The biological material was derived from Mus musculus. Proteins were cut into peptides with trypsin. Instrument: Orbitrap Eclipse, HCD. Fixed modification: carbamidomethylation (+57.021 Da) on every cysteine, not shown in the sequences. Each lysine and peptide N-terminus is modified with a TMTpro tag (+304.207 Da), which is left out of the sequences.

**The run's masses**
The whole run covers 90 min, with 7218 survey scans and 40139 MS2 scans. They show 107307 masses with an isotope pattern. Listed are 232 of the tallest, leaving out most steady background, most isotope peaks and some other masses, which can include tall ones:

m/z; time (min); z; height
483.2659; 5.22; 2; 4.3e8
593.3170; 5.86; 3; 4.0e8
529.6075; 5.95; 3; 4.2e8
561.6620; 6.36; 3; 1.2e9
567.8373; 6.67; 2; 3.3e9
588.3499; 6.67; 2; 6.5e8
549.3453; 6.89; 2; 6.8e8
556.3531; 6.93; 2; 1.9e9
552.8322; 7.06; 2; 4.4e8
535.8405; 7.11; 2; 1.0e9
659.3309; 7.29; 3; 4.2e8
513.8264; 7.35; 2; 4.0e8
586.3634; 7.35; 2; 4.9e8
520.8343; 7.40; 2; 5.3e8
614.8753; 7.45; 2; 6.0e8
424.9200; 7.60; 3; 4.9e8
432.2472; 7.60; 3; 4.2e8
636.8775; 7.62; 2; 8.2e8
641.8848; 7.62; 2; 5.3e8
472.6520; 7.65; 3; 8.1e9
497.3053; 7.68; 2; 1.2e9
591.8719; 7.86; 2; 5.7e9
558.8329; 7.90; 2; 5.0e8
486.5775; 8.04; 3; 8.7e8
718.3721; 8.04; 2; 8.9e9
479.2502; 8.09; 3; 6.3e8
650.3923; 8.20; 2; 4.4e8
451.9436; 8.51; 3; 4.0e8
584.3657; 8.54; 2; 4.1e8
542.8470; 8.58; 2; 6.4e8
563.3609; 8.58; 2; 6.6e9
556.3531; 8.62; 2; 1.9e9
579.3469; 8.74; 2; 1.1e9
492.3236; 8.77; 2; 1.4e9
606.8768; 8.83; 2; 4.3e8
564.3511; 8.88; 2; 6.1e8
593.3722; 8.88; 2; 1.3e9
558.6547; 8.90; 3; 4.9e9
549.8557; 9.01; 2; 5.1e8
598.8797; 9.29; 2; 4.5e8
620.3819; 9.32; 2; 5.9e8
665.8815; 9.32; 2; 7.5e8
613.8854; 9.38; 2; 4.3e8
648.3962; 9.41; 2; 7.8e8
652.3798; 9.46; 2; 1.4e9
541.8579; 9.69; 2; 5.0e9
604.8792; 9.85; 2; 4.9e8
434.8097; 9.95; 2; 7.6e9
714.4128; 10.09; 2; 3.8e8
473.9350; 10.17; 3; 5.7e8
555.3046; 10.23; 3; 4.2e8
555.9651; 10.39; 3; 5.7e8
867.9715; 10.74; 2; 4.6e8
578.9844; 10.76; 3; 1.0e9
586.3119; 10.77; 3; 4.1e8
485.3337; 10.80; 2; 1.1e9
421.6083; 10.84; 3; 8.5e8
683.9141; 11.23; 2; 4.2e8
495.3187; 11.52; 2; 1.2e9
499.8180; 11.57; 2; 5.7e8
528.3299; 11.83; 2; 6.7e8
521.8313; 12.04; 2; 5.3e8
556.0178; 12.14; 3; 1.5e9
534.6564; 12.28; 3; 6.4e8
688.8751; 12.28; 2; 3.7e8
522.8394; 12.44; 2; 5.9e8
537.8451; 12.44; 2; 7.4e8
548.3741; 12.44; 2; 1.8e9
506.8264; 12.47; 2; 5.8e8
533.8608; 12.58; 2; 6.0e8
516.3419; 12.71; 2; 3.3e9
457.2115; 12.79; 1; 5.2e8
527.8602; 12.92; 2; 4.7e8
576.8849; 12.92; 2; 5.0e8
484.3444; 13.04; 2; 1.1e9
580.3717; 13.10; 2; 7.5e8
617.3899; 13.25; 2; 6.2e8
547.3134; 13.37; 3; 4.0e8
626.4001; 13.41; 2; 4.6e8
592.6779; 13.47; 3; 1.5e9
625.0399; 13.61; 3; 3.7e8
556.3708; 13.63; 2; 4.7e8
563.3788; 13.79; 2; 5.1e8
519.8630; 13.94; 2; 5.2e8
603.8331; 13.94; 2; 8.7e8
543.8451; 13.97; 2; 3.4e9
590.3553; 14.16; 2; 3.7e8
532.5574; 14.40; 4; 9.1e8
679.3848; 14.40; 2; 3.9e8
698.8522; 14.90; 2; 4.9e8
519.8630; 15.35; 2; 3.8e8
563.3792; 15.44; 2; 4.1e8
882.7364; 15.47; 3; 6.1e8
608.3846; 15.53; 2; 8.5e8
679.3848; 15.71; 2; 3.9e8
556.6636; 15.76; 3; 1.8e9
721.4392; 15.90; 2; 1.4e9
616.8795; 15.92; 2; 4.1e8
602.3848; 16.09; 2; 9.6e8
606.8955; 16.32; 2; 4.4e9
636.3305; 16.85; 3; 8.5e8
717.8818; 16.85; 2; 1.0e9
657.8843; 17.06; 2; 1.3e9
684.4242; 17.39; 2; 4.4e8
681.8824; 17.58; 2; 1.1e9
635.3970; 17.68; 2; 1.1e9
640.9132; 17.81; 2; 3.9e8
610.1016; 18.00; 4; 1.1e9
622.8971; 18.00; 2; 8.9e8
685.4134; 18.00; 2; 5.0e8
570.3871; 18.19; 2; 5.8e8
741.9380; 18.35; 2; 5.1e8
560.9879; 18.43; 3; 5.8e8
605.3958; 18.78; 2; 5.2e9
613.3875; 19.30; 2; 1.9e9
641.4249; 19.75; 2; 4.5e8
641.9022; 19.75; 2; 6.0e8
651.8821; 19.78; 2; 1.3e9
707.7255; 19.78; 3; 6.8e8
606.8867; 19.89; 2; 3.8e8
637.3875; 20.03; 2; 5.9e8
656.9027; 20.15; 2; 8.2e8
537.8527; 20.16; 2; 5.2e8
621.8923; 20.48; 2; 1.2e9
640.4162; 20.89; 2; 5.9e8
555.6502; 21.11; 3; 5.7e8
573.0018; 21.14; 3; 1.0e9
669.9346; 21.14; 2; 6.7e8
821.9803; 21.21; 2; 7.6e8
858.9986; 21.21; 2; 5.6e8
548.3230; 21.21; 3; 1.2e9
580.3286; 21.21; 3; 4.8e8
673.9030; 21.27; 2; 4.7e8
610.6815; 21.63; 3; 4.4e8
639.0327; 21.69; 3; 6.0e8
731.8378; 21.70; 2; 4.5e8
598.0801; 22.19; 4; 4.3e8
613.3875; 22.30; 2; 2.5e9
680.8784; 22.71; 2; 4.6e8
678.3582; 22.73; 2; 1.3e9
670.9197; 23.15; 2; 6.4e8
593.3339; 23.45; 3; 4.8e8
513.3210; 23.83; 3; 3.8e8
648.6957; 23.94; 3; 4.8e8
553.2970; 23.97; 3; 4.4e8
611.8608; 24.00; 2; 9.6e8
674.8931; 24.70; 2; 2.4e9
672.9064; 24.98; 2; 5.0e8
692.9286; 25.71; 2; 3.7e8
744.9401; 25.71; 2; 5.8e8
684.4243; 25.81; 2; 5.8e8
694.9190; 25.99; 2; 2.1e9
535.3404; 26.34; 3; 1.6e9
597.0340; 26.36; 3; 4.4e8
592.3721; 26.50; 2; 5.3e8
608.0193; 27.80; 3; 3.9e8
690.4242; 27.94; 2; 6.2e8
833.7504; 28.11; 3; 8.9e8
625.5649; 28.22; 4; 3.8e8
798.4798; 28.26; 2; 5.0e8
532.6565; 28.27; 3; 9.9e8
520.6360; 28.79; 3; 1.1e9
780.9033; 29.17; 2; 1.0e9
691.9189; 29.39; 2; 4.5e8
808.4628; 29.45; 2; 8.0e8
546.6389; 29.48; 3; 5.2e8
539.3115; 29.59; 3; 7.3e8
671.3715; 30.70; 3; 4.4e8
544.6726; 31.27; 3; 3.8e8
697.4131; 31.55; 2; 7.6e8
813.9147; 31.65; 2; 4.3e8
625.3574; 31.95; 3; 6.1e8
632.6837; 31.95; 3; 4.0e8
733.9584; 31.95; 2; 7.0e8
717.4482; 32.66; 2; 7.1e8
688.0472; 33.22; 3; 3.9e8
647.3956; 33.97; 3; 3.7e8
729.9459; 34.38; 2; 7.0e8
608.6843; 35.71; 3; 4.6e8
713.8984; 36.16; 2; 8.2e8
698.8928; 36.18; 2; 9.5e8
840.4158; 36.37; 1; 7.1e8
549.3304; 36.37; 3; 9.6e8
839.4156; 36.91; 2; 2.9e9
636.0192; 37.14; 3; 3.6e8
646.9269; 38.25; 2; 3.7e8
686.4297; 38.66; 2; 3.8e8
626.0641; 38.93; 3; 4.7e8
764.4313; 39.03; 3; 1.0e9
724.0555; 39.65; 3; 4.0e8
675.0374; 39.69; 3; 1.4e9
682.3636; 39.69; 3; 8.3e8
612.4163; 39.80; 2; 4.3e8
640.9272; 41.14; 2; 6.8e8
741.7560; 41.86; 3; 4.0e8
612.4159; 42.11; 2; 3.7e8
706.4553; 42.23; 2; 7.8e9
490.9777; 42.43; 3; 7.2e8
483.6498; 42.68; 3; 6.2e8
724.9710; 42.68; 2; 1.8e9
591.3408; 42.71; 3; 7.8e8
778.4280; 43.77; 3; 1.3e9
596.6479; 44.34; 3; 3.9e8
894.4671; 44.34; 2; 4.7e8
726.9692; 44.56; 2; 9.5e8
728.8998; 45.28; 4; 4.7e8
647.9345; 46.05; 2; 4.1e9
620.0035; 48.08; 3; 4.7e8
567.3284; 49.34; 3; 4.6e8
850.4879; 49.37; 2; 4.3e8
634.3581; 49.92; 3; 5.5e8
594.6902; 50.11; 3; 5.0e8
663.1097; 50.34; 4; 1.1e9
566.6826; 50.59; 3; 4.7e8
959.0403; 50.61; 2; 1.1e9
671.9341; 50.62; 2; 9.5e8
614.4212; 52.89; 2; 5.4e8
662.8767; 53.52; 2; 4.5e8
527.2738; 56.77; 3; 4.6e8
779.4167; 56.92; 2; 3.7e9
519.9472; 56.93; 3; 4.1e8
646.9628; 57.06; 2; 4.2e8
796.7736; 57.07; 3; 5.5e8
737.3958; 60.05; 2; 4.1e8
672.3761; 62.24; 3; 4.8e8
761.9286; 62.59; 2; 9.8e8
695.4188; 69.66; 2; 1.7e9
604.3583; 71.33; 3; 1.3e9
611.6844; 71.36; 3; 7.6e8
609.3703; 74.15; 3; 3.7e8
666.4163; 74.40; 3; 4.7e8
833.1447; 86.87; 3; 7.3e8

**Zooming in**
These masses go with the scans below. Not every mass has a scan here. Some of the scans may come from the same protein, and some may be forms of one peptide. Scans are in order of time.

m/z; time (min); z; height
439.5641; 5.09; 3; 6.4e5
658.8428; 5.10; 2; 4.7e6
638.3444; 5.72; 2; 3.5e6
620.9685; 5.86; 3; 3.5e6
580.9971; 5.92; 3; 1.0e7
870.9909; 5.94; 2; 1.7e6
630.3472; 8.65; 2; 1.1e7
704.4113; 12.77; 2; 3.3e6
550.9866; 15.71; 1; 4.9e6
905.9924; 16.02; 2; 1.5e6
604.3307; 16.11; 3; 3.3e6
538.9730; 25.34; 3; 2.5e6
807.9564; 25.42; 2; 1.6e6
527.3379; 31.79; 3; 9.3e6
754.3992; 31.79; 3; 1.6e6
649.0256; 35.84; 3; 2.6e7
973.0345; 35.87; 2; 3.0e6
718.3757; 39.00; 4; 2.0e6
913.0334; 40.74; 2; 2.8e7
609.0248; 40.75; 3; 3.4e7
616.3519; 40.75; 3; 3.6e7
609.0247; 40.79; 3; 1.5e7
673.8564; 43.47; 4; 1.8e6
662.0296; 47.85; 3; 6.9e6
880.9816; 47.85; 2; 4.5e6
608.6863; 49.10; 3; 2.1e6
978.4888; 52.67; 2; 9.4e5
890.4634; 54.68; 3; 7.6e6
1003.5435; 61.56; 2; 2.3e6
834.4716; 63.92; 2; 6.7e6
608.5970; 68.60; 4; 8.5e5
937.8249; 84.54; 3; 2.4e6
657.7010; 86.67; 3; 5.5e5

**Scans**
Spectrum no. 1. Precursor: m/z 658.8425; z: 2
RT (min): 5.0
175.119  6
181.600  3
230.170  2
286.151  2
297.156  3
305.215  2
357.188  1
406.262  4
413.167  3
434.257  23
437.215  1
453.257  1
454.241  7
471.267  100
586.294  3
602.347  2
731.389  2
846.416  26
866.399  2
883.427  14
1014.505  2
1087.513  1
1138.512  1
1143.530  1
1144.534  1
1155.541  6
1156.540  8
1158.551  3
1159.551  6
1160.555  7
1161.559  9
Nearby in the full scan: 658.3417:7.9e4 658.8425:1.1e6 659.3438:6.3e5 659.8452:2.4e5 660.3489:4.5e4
Peak assignments: y1 (175.12), y4 (471.27), y5 (586.29), y8 (883.43), b1 (434.26), b3 (602.35), b4 (731.39), b5 (846.42), b7 (1014.51), y2-NH3 (286.15), y3-NH3 (357.19), y4-H2O (453.26), y4-NH3 (454.24), y8-NH3 (866.40), a1 (406.26), int. PAQ (297.16), int. PAED (413.17), intact tag (305.22)
ID: EPAEDPAQR - 99%

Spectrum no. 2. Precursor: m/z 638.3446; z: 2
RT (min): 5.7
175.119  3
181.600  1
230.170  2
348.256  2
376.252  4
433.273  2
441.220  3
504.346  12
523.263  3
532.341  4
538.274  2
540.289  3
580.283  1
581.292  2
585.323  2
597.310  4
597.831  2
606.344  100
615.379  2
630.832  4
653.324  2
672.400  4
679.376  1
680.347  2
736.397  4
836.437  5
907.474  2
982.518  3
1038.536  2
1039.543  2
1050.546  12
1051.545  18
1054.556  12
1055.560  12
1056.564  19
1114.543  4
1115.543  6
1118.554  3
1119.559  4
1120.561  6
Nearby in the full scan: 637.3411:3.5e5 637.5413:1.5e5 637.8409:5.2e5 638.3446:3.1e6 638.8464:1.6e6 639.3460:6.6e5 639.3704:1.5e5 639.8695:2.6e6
Peak assignments: y1 (175.12), y5 (540.29), y6 (597.31), b1 (376.25), b2 (433.27), b3 (532.34), b4 (679.38), b5 (736.40), y5-NH3 (523.26), y6-NH3 (580.28), y7-CH4SO (680.35), y9-CH4SO (836.44), b4-CH4SO (615.38), b5-CH4SO (672.40), a1 (348.26), a3 (504.35), precursor-CH4SO++ (606.34)
ID: AGVM[Oxidation]GPPGNR - 99%

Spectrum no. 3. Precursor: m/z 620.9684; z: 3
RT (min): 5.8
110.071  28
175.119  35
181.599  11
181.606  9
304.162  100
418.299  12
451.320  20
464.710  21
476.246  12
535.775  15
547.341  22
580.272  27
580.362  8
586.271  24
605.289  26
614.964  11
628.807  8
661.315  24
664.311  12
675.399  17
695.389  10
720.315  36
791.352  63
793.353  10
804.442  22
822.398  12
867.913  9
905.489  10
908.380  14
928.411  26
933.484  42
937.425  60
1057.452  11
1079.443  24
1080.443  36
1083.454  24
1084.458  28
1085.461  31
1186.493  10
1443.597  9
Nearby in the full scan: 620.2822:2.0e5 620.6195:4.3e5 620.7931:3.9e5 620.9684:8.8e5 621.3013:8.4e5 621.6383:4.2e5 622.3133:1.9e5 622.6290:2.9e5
Peak assignments: y1 (175.12), y2 (304.16), y4 (476.25), y5 (605.29), y6 (720.32), y7 (791.35), y8 (928.41), y8++ (464.71), y9 (1057.45), y10 (1186.49), y12 (1443.60), b1 (418.30), b2 (547.34), b3 (675.40), b4 (804.44), b5 (933.48), b6++ (535.78), b8++ (628.81), a5 (905.49), precursor-H2O+++ (614.96), imm. H (110.07)
ID: LEQEEHADETAER - 99%

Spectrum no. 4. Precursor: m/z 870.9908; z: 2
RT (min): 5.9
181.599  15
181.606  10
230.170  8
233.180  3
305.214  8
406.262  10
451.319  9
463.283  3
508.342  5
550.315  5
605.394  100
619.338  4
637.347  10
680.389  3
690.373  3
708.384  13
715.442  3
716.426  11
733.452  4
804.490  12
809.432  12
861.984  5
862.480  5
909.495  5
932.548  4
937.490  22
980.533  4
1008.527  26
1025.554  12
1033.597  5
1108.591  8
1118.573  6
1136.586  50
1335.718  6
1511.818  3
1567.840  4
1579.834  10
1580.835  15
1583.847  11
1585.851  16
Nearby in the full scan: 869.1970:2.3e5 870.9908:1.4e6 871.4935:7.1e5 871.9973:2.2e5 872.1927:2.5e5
Peak assignments: y1 (451.32), y2 (508.34), y3 (605.39), y4 (733.45), y5 (804.49), y6 (932.55), y7 (1033.60), y11 (1335.72), b1 (406.26), b2 (463.28), b3 (550.32), b4 (637.35), b5 (708.38), b6 (809.43), b7 (937.49), b8 (1008.53), b9 (1136.59), y4-H2O (715.44), y4-NH3 (716.43), b4-H2O (619.34), b5-H2O (690.37), b9-H2O (1118.57), a5 (680.39), a7 (909.50), a8 (980.53), a9 (1108.59), precursor-H2O++ (861.98), precursor-NH3++ (862.48), intact tag (305.21)
ID: TGSSATQAQPGK - 99%

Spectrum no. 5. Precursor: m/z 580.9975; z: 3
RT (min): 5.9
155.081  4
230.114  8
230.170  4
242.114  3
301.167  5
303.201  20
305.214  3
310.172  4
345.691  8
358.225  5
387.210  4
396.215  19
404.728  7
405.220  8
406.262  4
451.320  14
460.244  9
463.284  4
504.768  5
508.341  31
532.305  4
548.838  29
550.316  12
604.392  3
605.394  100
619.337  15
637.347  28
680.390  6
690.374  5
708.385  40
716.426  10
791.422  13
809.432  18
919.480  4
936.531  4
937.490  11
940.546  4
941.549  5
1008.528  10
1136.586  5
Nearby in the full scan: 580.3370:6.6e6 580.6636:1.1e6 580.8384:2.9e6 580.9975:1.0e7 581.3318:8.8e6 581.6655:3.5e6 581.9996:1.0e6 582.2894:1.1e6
Same neutral mass as scan 4, at another charge and at about the same time. Shared peaks include that scan's b5, b6, b7, b8, b9, y1, y2 and y3.
Peak assignments: y1 (451.32), y2 (508.34), y3 (605.39), y3++ (303.20), b1 (406.26), b2 (463.28), b3 (550.32), b4 (637.35), b5 (708.39), b6 (809.43), b7 (937.49), b8 (1008.53), b9 (1136.59), y4-NH3 (716.43), b3-H2O (532.31), b4-H2O (619.34), b5-H2O (690.37), b6-H2O (791.42), b7-H2O (919.48), a5 (680.39), int. PG (155.08), int. TQ (230.11), intact tag (305.21)
ID: TGSSATQAQPGK - 99%

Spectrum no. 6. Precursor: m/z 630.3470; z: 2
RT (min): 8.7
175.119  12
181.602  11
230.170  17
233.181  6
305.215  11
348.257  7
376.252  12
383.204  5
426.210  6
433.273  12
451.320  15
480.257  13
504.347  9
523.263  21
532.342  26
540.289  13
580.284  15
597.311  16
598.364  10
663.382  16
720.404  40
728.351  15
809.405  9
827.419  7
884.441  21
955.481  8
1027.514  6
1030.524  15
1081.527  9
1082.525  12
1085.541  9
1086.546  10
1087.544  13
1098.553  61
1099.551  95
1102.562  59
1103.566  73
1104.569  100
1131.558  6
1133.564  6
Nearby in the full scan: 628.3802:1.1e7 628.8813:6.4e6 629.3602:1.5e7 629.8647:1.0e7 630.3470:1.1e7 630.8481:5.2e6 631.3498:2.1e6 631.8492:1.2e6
Relative to scan 2, this peptide measures about 16.00 Da lighter. Shared peaks include scan 2's b1, b2, b3, y1, y5 and y6. Shifted by that mass: scan 2's b4 to 663.38, b5 to 720.40.
Peak assignments: y1 (175.12), y5 (540.29), y6 (597.31), y7 (728.35), y8 (827.42), y9 (884.44), b1 (376.25), b2 (433.27), b3 (532.34), b4 (663.38), b5 (720.40), y4-NH3 (426.21), y5-NH3 (523.26), y6-NH3 (580.28), a1 (348.26), a3 (504.35), intact tag (305.22)
ID: AGVMGPPGNR - 99%

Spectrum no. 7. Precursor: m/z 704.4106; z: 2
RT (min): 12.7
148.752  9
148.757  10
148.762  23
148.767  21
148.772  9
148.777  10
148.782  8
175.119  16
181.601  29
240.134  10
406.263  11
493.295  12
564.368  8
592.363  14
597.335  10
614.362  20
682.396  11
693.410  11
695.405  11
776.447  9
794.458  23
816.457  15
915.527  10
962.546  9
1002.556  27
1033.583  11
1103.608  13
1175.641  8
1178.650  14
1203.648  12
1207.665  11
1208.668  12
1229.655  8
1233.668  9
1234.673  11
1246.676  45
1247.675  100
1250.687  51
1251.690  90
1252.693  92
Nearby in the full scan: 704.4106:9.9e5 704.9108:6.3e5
Peak assignments: y1 (175.12), y6 (614.36), y8 (816.46), y9 (915.53), y10 (1002.56), b1 (406.26), b2 (493.30), b3 (592.36), b4 (693.41), b5 (794.46), b7 (962.55), b8 (1033.58), y6-NH3 (597.34), b5-H2O (776.45), a3 (564.37), precursor-H2O++ (695.41), int. PAA (240.13)
ID: TSVTTPAALSR - 99%

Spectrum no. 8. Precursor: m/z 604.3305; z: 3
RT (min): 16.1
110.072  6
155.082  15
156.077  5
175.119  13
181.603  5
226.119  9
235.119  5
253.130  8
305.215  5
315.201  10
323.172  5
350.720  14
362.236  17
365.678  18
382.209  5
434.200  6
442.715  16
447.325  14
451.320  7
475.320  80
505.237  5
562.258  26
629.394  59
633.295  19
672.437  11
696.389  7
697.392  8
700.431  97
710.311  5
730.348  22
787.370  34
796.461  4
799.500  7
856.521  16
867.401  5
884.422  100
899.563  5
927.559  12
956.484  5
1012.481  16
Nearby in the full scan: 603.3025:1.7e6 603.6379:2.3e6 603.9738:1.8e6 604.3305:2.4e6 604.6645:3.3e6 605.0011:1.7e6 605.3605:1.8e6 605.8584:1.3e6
Peak assignments: y1 (175.12), y4 (434.20), y5 (505.24), y6 (562.26), y7 (633.30), y8 (730.35), y8++ (365.68), y9 (787.37), y10 (884.42), y10++ (442.72), y12 (1012.48), b1 (362.24), b2 (475.32), b4 (629.39), b5 (700.43), b6 (799.50), b7 (856.52), b8 (927.56), y10-NH3 (867.40), a2 (447.33), a5 (672.44), a8 (899.56), int. PG (155.08), int. PGA (226.12), int. APGP (323.17), int. PGAVG (382.21), intact tag (305.22)
ID: GIPGAVGAPGPAGASGDR - 99%

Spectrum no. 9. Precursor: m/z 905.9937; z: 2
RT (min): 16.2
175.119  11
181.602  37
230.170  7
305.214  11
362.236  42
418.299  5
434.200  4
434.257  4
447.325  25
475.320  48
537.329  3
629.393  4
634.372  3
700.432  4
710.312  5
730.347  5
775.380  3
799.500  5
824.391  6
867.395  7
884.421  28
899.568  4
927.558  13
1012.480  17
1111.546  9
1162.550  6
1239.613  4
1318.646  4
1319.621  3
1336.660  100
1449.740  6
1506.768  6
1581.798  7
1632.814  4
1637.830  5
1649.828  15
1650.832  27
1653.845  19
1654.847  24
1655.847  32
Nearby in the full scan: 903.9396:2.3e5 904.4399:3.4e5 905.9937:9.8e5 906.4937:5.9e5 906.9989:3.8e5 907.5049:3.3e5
The same neutral mass as scan 8, in a different charge state and at about the same time. The peaks in common include scan 8's b5, b6, b8, y1, y4, y8, y10 and y12.
Peak assignments: y1 (175.12), y4 (434.20), y8 (730.35), y10 (884.42), y12 (1012.48), y13 (1111.55), y15 (1239.61), y16 (1336.66), y17 (1449.74), b1 (362.24), b2 (475.32), b4 (629.39), b5 (700.43), b6 (799.50), b8 (927.56), y10-NH3 (867.40), y16-H2O (1318.65), a2 (447.33), a8 (899.57), intact tag (305.21)
ID: GIPGAVGAPGPAGASGDR - 99%

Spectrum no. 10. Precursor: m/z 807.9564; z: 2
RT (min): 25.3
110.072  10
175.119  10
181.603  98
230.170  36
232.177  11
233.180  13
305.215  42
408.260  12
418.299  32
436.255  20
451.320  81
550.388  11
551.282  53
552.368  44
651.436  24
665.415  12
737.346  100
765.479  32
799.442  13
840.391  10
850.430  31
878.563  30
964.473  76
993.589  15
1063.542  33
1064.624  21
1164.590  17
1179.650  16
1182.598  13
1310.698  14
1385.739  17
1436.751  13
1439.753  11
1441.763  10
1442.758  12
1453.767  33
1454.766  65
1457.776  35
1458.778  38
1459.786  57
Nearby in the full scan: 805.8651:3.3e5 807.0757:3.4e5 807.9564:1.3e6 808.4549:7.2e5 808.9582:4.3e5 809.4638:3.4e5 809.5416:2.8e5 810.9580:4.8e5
Peak assignments: y1 (451.32), y2 (552.37), y3 (651.44), y4 (765.48), y5 (878.56), y6 (993.59), y7 (1064.62), y8 (1179.65), b1 (436.26), b2 (551.28), b4 (737.35), b5 (850.43), b6 (964.47), b7 (1063.54), b8 (1164.59), a1 (408.26), precursor-NH3++ (799.44), intact tag (305.22)
ID: MDADINVTK - 99%

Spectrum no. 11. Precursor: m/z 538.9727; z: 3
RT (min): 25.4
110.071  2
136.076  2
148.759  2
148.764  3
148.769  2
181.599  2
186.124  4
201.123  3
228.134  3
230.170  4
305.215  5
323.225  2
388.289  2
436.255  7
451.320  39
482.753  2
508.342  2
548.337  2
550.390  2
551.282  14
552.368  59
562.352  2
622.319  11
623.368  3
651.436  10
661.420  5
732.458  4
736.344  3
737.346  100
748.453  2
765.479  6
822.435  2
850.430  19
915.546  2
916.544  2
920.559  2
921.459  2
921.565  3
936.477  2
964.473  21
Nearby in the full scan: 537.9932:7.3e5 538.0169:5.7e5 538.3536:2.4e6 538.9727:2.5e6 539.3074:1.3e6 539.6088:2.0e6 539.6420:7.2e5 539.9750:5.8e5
Same neutral mass as scan 10, in a different charge state and at about the same time. Shared peaks include that scan's b2, b4, b5, b6, y1, y2, y3 and y4.
Peak assignments: y1 (451.32), y2 (552.37), y3 (651.44), y4 (765.48), b1 (436.26), b2 (551.28), b3 (622.32), b4 (737.35), b5 (850.43), b6 (964.47), y4-NH3 (748.45), a5 (822.44), a6 (936.48), int. VT (201.12), int. IN (228.13), intact tag (305.22)
ID: MDADINVTK - 99%

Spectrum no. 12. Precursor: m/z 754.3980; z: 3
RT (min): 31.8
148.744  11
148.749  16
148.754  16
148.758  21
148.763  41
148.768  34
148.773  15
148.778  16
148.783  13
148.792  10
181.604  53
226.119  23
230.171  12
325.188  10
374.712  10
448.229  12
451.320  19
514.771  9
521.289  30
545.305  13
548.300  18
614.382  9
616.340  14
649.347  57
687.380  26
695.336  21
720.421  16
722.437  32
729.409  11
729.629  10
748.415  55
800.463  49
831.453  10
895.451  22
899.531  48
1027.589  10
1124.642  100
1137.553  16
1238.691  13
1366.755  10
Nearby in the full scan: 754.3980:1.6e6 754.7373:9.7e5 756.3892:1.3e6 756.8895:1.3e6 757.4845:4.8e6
Peak assignments: y4 (545.31), y5 (616.34), y6 (687.38), y7 (800.46), y8 (899.53), y9 (1027.59), y10 (1124.64), y11 (1238.69), y12 (1366.76), b2 (521.29), b3 (649.35), b4 (748.42), b5 (895.45), b7 (1137.55), b5-CH4SO (831.45), a4 (720.42), int. PQ (226.12), int. PQV (325.19)
ID: TDQVM[Oxidation]QNPQVLAALQER - 90%

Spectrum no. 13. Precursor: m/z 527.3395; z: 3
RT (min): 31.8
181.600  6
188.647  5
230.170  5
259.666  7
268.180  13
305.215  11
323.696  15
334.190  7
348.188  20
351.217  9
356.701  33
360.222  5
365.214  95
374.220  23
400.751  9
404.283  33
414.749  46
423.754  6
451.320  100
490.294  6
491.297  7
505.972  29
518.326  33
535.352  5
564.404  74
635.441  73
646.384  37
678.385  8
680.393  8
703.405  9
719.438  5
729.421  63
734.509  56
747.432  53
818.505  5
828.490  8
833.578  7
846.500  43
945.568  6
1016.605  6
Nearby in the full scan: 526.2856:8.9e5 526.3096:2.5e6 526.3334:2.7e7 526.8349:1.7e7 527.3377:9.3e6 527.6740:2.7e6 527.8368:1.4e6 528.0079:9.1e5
Peak assignments: y1 (451.32), y2 (564.40), y3 (635.44), y4 (734.51), y5 (833.58), b1 (404.28), b2 (518.33), b3 (646.38), b4 (747.43), b5 (846.50), b6 (945.57), b7 (1016.61), b4-H2O (729.42), b5-H2O (828.49), a4 (719.44), a5 (818.51), intact tag (305.22)
ID: VNQTVVALK - 99%

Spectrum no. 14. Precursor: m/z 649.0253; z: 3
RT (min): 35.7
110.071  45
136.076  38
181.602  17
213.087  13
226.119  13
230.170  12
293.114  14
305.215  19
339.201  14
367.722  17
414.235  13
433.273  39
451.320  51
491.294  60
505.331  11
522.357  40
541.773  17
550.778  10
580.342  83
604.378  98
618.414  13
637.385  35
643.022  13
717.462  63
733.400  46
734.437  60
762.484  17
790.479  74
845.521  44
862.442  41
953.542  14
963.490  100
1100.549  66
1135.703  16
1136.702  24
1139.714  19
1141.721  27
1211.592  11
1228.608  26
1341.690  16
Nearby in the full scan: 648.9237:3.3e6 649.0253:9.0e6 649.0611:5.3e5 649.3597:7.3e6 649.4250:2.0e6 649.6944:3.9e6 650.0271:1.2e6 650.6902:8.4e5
Peak assignments: y1 (451.32), y2 (522.36), y3 (637.39), y4 (734.44), y4++ (367.72), b1 (433.27), b2 (580.34), b4 (790.48), b5 (953.54), y2-NH3 (505.33), a4 (762.48), precursor-H2O+++ (643.02), imm. Y (136.08), intact tag (305.22)
ID: QFPLYEEPDAK - 99%

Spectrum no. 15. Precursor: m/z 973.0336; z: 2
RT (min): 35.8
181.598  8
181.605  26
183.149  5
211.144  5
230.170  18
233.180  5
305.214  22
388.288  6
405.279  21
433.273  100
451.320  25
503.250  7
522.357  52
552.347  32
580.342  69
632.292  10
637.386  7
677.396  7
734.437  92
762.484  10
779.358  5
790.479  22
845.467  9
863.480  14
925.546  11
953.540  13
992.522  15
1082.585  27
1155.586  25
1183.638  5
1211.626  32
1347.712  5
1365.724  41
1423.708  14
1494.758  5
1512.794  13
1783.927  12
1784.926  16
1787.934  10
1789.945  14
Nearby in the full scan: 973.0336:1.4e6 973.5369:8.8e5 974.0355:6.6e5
Same neutral mass as scan 14, at another charge and at about the same time. The peaks in common include scan 14's b1, b2, b4, b5, y1, y2, y3 and y4.
Peak assignments: y1 (451.32), y2 (522.36), y3 (637.39), y4 (734.44), y5 (863.48), y6 (992.52), y7 (1155.59), y9 (1365.72), y10 (1512.79), b1 (433.27), b2 (580.34), b3 (677.40), b4 (790.48), b5 (953.54), b6 (1082.59), b7 (1211.63), b9 (1423.71), b10 (1494.76), y5-H2O (845.47), y9-H2O (1347.71), a1 (405.28), a2 (552.35), a4 (762.48), a5 (925.55), a7 (1183.64), int. PL-CO (183.15), int. PL (211.14), int. PLYE (503.25), int. PLYEE (632.29), intact tag (305.21)
ID: QFPLYEEPDAK - 99%

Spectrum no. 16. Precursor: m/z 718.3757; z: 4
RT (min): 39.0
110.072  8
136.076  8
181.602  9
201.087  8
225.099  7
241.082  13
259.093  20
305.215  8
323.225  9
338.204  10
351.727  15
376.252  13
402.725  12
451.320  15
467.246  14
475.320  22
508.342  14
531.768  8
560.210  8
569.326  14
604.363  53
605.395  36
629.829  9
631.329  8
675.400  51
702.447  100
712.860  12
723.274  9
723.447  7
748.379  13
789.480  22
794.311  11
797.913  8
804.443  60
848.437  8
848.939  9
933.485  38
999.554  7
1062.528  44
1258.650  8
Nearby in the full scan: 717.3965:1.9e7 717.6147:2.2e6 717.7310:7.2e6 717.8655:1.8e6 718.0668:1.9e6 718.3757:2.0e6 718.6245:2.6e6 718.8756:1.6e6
Peak assignments: y1 (451.32), y2 (508.34), y3 (605.40), y4 (702.45), y4++ (351.73), y5 (789.48), y9++ (631.33), y10++ (712.86), y11++ (748.38), y12++ (797.91), y13++ (848.44), b1 (376.25), b2 (475.32), b3 (604.36), b4 (675.40), b5 (804.44), b6 (933.49), b7 (1062.53), b9-H2O (1258.65), int. EA (201.09), int. HS (225.10), int. EE-H2O (241.08), int. EE (259.09), imm. H (110.07), imm. Y (136.08), intact tag (305.22), y13++ M+1 (848.94)
ID: AVEAEEELTVAYGYDHSPPGK - 99%

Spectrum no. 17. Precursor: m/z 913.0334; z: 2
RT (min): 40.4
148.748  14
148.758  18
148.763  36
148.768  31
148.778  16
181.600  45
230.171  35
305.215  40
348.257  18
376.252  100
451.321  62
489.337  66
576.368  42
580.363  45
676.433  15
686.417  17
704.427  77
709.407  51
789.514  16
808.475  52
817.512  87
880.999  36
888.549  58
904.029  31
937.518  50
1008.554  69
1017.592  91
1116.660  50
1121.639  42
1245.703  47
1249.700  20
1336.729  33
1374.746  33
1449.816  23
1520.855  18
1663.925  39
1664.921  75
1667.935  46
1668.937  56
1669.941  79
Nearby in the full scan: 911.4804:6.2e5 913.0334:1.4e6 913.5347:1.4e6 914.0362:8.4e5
Peak assignments: y1 (451.32), y2 (580.36), y3 (709.41), y4 (808.48), y5 (937.52), y6 (1008.55), y7 (1121.64), y8 (1249.70), y9 (1336.73), y10 (1449.82), b1 (376.25), b2 (489.34), b3 (576.37), b4 (704.43), b5 (817.51), b6 (888.55), b7 (1017.59), b8 (1116.66), b9 (1245.70), b10 (1374.75), b4-H2O (686.42), a1 (348.26), a4 (676.43), a5 (789.51), precursor-H2O++ (904.03), intact tag (305.22)
ID: ALSQLAEVEEK - 99%

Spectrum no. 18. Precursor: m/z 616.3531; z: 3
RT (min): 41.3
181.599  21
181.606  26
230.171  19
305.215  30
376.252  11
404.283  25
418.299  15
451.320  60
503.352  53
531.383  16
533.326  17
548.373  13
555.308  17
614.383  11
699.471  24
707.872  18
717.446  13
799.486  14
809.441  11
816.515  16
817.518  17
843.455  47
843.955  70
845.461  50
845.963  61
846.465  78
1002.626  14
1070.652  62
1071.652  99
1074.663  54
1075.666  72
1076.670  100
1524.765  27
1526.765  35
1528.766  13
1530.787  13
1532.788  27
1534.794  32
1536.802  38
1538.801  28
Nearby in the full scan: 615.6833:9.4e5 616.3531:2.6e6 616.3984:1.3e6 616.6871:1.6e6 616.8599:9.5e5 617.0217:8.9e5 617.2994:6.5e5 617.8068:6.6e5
Peak assignments: nothing assigned
ID: unassigned

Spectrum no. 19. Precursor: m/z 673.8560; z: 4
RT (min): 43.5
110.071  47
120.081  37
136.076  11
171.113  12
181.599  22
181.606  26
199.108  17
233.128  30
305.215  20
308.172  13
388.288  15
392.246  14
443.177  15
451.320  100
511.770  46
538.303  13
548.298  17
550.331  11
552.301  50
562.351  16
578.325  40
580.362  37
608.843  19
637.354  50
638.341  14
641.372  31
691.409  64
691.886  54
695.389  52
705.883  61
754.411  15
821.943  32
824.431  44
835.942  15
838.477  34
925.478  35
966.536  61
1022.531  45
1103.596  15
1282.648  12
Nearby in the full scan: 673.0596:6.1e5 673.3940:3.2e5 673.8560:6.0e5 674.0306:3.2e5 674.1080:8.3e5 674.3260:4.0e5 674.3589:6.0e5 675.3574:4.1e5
Peak assignments: y1 (451.32), y2 (580.36), y3 (695.39), y4 (824.43), y5 (925.48), y6 (1022.53), y6++ (511.77), y8 (1282.65), b1 (392.25), b2 (578.33), b3 (691.41), b4 (838.48), b5 (966.54), b6 (1103.60), b6++ (552.30), b7++ (608.84), b8++ (637.35), b9++ (705.88), b10++ (754.41), b11++ (835.94), y2-H2O (562.35), a2 (550.33), int. IG (171.11), int. PT (199.11), int. HIG (308.17), int. PTED (443.18), imm. H (110.07), imm. F (120.08), imm. Y (136.08), intact tag (305.22)
ID: SWLFQHIGHPYPTEDEK - 99%

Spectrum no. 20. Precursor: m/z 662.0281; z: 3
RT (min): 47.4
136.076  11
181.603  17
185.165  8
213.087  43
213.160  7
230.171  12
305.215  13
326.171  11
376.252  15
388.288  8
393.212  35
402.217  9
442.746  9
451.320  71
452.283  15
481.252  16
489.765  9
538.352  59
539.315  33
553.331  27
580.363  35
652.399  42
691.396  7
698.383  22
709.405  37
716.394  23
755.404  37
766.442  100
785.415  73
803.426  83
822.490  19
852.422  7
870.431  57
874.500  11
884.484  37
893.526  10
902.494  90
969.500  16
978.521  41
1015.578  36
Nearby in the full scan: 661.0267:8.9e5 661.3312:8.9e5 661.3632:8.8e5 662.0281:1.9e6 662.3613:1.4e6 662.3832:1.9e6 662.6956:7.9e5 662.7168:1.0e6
Peak assignments: y1 (451.32), y2 (538.35), y3 (698.38), y4 (755.40), y5 (870.43), y6 (969.50), b1 (452.28), b2 (553.33), b3 (716.39), b4 (803.43), b5 (902.49), b6 (1015.58), y5-H2O (852.42), b4-H2O (785.42), b5-H2O (884.48), a5 (874.50), int. VL-CO (185.17), int. VL (213.16), imm. Y (136.08), intact tag (305.22)
ID: FTYSVLVDGCSK - 99%

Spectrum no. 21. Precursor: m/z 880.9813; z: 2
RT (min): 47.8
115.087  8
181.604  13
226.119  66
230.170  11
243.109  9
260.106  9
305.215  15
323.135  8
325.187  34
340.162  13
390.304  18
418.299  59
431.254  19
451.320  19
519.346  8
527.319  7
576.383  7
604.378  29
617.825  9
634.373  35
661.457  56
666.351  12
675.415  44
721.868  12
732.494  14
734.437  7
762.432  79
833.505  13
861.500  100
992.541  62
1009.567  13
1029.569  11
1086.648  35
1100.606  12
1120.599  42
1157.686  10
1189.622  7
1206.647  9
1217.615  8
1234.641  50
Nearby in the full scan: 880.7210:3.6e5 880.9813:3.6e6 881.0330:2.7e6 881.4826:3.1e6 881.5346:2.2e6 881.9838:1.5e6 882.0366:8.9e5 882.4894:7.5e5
Peak assignments: y5 (527.32), b1 (418.30), b2 (519.35), b3 (634.37), b4 (762.43), b5 (861.50), b6 (992.54), b7 (1120.60), b8 (1234.64), b8-NH3 (1217.62), a1 (390.30), a4 (734.44), a5 (833.51), a8 (1206.65), int. PQ (226.12), int. QN (243.11), int. MQ (260.11), int. PQV (325.19), int. QNP (340.16), intact tag (305.22)
ID: LTDQVMQNPQVLA - 99%

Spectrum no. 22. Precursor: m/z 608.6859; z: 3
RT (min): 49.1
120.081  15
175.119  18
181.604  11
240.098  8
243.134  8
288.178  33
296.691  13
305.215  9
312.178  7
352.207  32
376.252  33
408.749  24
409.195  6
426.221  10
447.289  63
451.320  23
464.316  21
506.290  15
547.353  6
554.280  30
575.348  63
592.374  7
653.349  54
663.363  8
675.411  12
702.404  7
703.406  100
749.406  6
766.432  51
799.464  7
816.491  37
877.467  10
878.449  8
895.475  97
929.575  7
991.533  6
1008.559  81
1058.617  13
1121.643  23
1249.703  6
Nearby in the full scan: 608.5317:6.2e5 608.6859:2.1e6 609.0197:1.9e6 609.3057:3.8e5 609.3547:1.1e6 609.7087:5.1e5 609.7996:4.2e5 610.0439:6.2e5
Peak assignments: y1 (175.12), y2 (312.18), y3 (426.22), y4 (554.28), y5 (653.35), y6 (766.43), y7 (895.48), y8 (1008.56), y9 (1121.64), y10 (1249.70), b1 (376.25), b2 (447.29), b3 (575.35), b4 (703.41), b5 (816.49), b6 (929.58), b7 (1058.62), y3-NH3 (409.20), y6-NH3 (749.41), y7-H2O (877.47), y7-NH3 (878.45), y8-NH3 (991.53), b5-NH3 (799.46), a3 (547.35), a4 (675.41), int. LE (243.13), intact tag (305.22)
ID: AAQQLLEIVQNHR - 99%

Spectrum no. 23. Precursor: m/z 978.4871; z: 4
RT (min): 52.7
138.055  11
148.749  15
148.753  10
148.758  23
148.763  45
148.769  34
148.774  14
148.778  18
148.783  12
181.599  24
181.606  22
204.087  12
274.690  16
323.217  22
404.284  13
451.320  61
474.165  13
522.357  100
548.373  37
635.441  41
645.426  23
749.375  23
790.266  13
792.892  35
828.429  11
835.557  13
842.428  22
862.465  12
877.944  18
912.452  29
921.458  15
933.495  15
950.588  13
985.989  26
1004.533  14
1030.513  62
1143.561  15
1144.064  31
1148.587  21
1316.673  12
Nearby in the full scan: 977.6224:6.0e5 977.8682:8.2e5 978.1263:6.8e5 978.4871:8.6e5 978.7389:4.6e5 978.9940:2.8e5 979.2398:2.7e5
Peak assignments: y1 (451.32), y2 (522.36), y3 (635.44), y5 (835.56), y6 (950.59), b5 (749.38), b6 (862.47), b7 (933.50), b8 (1004.53), b10 (1148.59), b12 (1316.67), b14++ (792.89), b15++ (842.43), b16++ (877.94), b17++ (921.46), b19++ (1030.51), b21++ (1143.56), b17-H2O++ (912.45), b18-H2O++ (985.99), int. PCTD (474.17), b21++ M+1 (1144.06)
ID: TNDGGLAAGSPAMHVASFAPEPCTDNSDSLIAK via the M+1 peak - 95%

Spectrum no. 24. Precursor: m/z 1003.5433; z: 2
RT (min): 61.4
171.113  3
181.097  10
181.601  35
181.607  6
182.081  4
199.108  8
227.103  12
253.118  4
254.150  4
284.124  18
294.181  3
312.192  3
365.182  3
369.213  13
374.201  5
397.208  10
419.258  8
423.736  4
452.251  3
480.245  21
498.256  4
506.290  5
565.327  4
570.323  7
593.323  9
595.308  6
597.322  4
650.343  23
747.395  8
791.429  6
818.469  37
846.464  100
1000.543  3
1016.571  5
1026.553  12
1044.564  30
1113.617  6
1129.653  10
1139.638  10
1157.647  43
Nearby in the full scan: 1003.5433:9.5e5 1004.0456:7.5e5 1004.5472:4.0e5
Peak assignments: y1 (182.08), y2 (253.12), b1 (419.26), b2 (506.29), b3 (593.32), b4 (650.34), b5 (747.40), b6 (846.46), b8 (1044.56), b9 (1157.65), b8-H2O (1026.55), b9-H2O (1139.64), a3 (565.33), a6 (818.47), a8 (1016.57), a9 (1129.65), int. GI (171.11), int. PT-H2O (181.10), int. PT (199.11), int. PE (227.10), int. GPV (254.15), int. PEG (284.12), int. PVP (294.18), int. PTL (312.19), int. LPEG (397.21), int. PEGIT (498.26), int. PTLPEG (595.31), int. PEGITV (597.32)
ID: NSSGPVPTLPEGITVAY - 99%

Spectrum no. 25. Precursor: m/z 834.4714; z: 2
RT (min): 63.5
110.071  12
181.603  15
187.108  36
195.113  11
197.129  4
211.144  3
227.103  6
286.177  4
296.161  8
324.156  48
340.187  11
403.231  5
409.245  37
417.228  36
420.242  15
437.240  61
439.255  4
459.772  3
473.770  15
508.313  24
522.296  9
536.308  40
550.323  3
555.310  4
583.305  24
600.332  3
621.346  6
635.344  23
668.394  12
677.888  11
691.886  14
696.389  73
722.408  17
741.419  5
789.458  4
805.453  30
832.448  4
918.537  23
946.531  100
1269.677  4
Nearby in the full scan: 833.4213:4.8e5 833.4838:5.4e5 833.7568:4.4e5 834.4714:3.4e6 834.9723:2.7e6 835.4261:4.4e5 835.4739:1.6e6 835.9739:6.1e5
Peak assignments: y2 (187.11), y3 (286.18), y7 (722.41), b1 (420.24), b2 (583.31), b3 (696.39), b5 (946.53), b6++ (522.30), b8 (1269.68), b8++ (635.34), b9++ (691.89), b10++ (741.42), a2 (555.31), a3 (668.39), a5 (918.54), int. PP (195.11), int. VP (197.13), int. LP (211.14), int. PE (227.10), int. PPE (324.16), int. PEI (340.19), int. LPPE (437.24), int. PEIV (439.26), int. PPEIV (536.31), imm. H (110.07)
ID: DYLHLPPEIVPA - 99%

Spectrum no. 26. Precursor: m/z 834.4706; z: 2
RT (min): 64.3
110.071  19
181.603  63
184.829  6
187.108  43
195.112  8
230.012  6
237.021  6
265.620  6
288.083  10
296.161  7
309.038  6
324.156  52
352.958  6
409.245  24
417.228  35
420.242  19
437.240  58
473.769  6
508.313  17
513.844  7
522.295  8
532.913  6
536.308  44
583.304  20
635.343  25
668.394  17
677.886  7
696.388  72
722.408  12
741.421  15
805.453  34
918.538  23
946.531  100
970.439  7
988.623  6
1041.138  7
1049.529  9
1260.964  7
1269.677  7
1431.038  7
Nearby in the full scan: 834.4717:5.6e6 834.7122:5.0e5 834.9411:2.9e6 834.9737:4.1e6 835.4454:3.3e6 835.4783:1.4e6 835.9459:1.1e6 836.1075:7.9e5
The same precursor as scan 25. The peaks in common include that scan's b3, b5, b6++, b8, b8++, b10++, y2 and y7.
Peak assignments: y2 (187.11), y7 (722.41), b1 (420.24), b2 (583.30), b3 (696.39), b5 (946.53), b6++ (522.30), b8 (1269.68), b8++ (635.34), b10++ (741.42), a3 (668.39), a5 (918.54), int. PP (195.11), int. PPE (324.16), int. LPPE (437.24), int. PPEIV (536.31), imm. H (110.07)
ID: DYLHLPPEIVPA - 99%

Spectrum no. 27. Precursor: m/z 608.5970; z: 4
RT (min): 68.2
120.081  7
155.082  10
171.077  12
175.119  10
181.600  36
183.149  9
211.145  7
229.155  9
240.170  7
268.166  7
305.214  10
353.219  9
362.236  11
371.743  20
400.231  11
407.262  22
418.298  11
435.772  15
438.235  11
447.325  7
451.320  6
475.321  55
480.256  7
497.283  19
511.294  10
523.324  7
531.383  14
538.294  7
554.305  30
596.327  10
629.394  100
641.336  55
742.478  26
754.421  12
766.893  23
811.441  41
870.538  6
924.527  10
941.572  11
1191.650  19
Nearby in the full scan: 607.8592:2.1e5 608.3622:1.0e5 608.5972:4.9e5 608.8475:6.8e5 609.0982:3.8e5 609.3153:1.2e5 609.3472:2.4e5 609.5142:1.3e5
Peak assignments: y1 (175.12), y4 (400.23), y5 (497.28), y6 (554.31), y7 (641.34), y8 (754.42), y9 (811.44), y10 (924.53), y11++ (511.29), y13 (1191.65), y13++ (596.33), b1 (362.24), b2 (475.32), b4 (629.39), b5 (742.48), b7 (870.54), b8 (941.57), y5-NH3 (480.26), a2 (447.33), int. PG (155.08), int. P[Oxidation]G (171.08), int. LP-CO (183.15), int. LP (211.15), int. LPG (268.17), int. P[Oxidation]GPLG (438.24), intact tag (305.21)
ID: GLPGIAGALGEP[Oxidation]GPLGISGPPGAR - 70%

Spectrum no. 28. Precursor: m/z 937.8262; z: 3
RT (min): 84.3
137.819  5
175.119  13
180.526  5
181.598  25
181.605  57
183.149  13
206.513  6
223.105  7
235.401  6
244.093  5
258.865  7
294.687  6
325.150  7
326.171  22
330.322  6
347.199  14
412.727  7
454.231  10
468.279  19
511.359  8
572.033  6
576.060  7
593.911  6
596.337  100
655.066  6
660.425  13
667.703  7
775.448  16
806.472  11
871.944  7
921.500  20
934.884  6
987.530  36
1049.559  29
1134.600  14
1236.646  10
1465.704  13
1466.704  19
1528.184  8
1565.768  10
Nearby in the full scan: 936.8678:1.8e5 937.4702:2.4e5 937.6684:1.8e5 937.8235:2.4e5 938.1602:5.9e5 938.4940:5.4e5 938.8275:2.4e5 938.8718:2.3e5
Peak assignments: y1 (175.12), y6 (775.45), y8 (987.53), y9 (1134.60), y12 (1465.70), b1 (468.28), b2 (596.34), b4 (806.47), b5 (921.50), b6 (1049.56), int. DQ (244.09), int. PLD (326.17), int. QPLD (454.23), y12 M+1 (1466.70)
ID: YQPLDQVVVDDTFPDCTLLLR - 99%

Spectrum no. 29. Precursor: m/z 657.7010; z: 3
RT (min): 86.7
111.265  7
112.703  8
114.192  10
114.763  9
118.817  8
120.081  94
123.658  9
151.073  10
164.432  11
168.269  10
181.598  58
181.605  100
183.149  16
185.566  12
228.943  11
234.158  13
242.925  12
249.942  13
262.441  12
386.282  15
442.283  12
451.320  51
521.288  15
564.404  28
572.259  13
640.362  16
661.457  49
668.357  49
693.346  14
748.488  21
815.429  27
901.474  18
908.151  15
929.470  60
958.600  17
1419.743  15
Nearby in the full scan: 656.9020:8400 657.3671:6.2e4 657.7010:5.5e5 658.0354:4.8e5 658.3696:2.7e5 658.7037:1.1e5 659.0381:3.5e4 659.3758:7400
Peak assignments: y1 (451.32), y2 (564.40), y3 (661.46), y4 (748.49), b2 (521.29), b3 (668.36), b4 (815.43), b5 (929.47), a3 (640.36), a5 (901.47), imm. F (120.08)
ID: ESFFNFFSPLK - 99%

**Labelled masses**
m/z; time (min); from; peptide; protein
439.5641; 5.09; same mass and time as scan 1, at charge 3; EPAEDPAQR; Trmt1
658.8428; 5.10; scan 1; EPAEDPAQR; Trmt1
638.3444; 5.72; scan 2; AGVM[Oxidation]GPPGNR; Col1a2
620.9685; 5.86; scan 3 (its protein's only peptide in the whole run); LEQEEHADETAER; Ercc5 (rests on one peptide)
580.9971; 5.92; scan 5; TGSSATQAQPGK; Tcof1
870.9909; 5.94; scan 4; TGSSATQAQPGK; Tcof1
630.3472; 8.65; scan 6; AGVMGPPGNR; Col1a2
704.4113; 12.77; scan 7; TSVTTPAALSR; Tcof1
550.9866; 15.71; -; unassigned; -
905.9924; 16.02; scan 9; GIPGAVGAPGPAGASGDR; Col1a2
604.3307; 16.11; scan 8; GIPGAVGAPGPAGASGDR; Col1a2
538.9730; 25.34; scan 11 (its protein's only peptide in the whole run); MDADINVTK; Fnbp1 (rests on one peptide)
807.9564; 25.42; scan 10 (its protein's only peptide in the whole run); MDADINVTK; Fnbp1 (rests on one peptide)
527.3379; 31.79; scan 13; VNQTVVALK; Rnaseh2b
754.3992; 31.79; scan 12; TDQVM[Oxidation]QNPQVLAALQER; Nap1l4
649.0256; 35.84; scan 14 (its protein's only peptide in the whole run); QFPLYEEPDAK; Akap8 (rests on one peptide)
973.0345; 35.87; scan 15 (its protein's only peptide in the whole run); QFPLYEEPDAK; Akap8 (rests on one peptide)
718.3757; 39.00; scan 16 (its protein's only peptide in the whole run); AVEAEEELTVAYGYDHSPPGK; Setd7 (rests on one peptide)
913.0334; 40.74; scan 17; ALSQLAEVEEK; Snx2 (or a close relative)
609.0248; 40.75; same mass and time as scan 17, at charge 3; ALSQLAEVEEK; Snx2 (or a close relative)
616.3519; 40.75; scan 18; unassigned; -
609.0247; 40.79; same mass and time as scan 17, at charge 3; ALSQLAEVEEK; Snx2 (or a close relative)
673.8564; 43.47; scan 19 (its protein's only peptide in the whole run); SWLFQHIGHPYPTEDEK; Pknox1 (rests on one peptide)
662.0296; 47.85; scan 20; FTYSVLVDGCSK; Col1a2
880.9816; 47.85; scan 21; LTDQVMQNPQVLA; Nap1l4
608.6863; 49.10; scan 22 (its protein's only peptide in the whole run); AAQQLLEIVQNHR; Dph5 (rests on one peptide)
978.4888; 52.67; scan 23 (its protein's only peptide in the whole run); TNDGGLAAGSPAMHVASFAPEPCTDNSDSLIAK via the M+1 peak; Akap8 (rests on one peptide)
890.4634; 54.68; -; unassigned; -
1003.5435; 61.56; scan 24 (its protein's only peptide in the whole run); NSSGPVPTLPEGITVAY; Uba5 (rests on one peptide)
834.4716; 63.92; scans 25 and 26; DYLHLPPEIVPA; Rps10
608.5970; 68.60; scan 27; GLPGIAGALGEP[Oxidation]GPLGISGPPGAR (uncertain); Col1a2, if the peptide is right
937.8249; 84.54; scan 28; YQPLDQVVVDDTFPDCTLLLR; Rnaseh2b
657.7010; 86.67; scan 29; ESFFNFFSPLK; Nap1l4

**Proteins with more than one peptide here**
- Scans 2, 6, 8, 9 and 20: 3 peptides of Collagen alpha-2(I) chain (Col1a2, Q01149). These scans cover residues 420-429, 682-699 and 1314-1325 of its 1372 residues. Scan 27 may belong here too.
- Scans 4, 5 and 7: 2 peptides of Treacle protein (Tcof1, O08784). These scans cover residues 807-818 and 905-915 of its 1320 residues.
- Scans 12, 21 and 29: 3 peptides of Nucleosome assembly protein 1-like 4 (Nap1l4, Q78ZA7). These scans cover residues 27-44 and 287-297 of its 375 residues.
- Scans 13 and 28: 2 peptides of Ribonuclease H2 subunit B (Rnaseh2b, Q80ZV0). These scans cover residues 110-130 and 168-176 of its 308 residues.
- Scans 14, 15 and 23: 2 peptides of A-kinase anchor protein 8 (Akap8, Q9DBR0). These scans cover residues 63-95 and 304-314 of its 687 residues.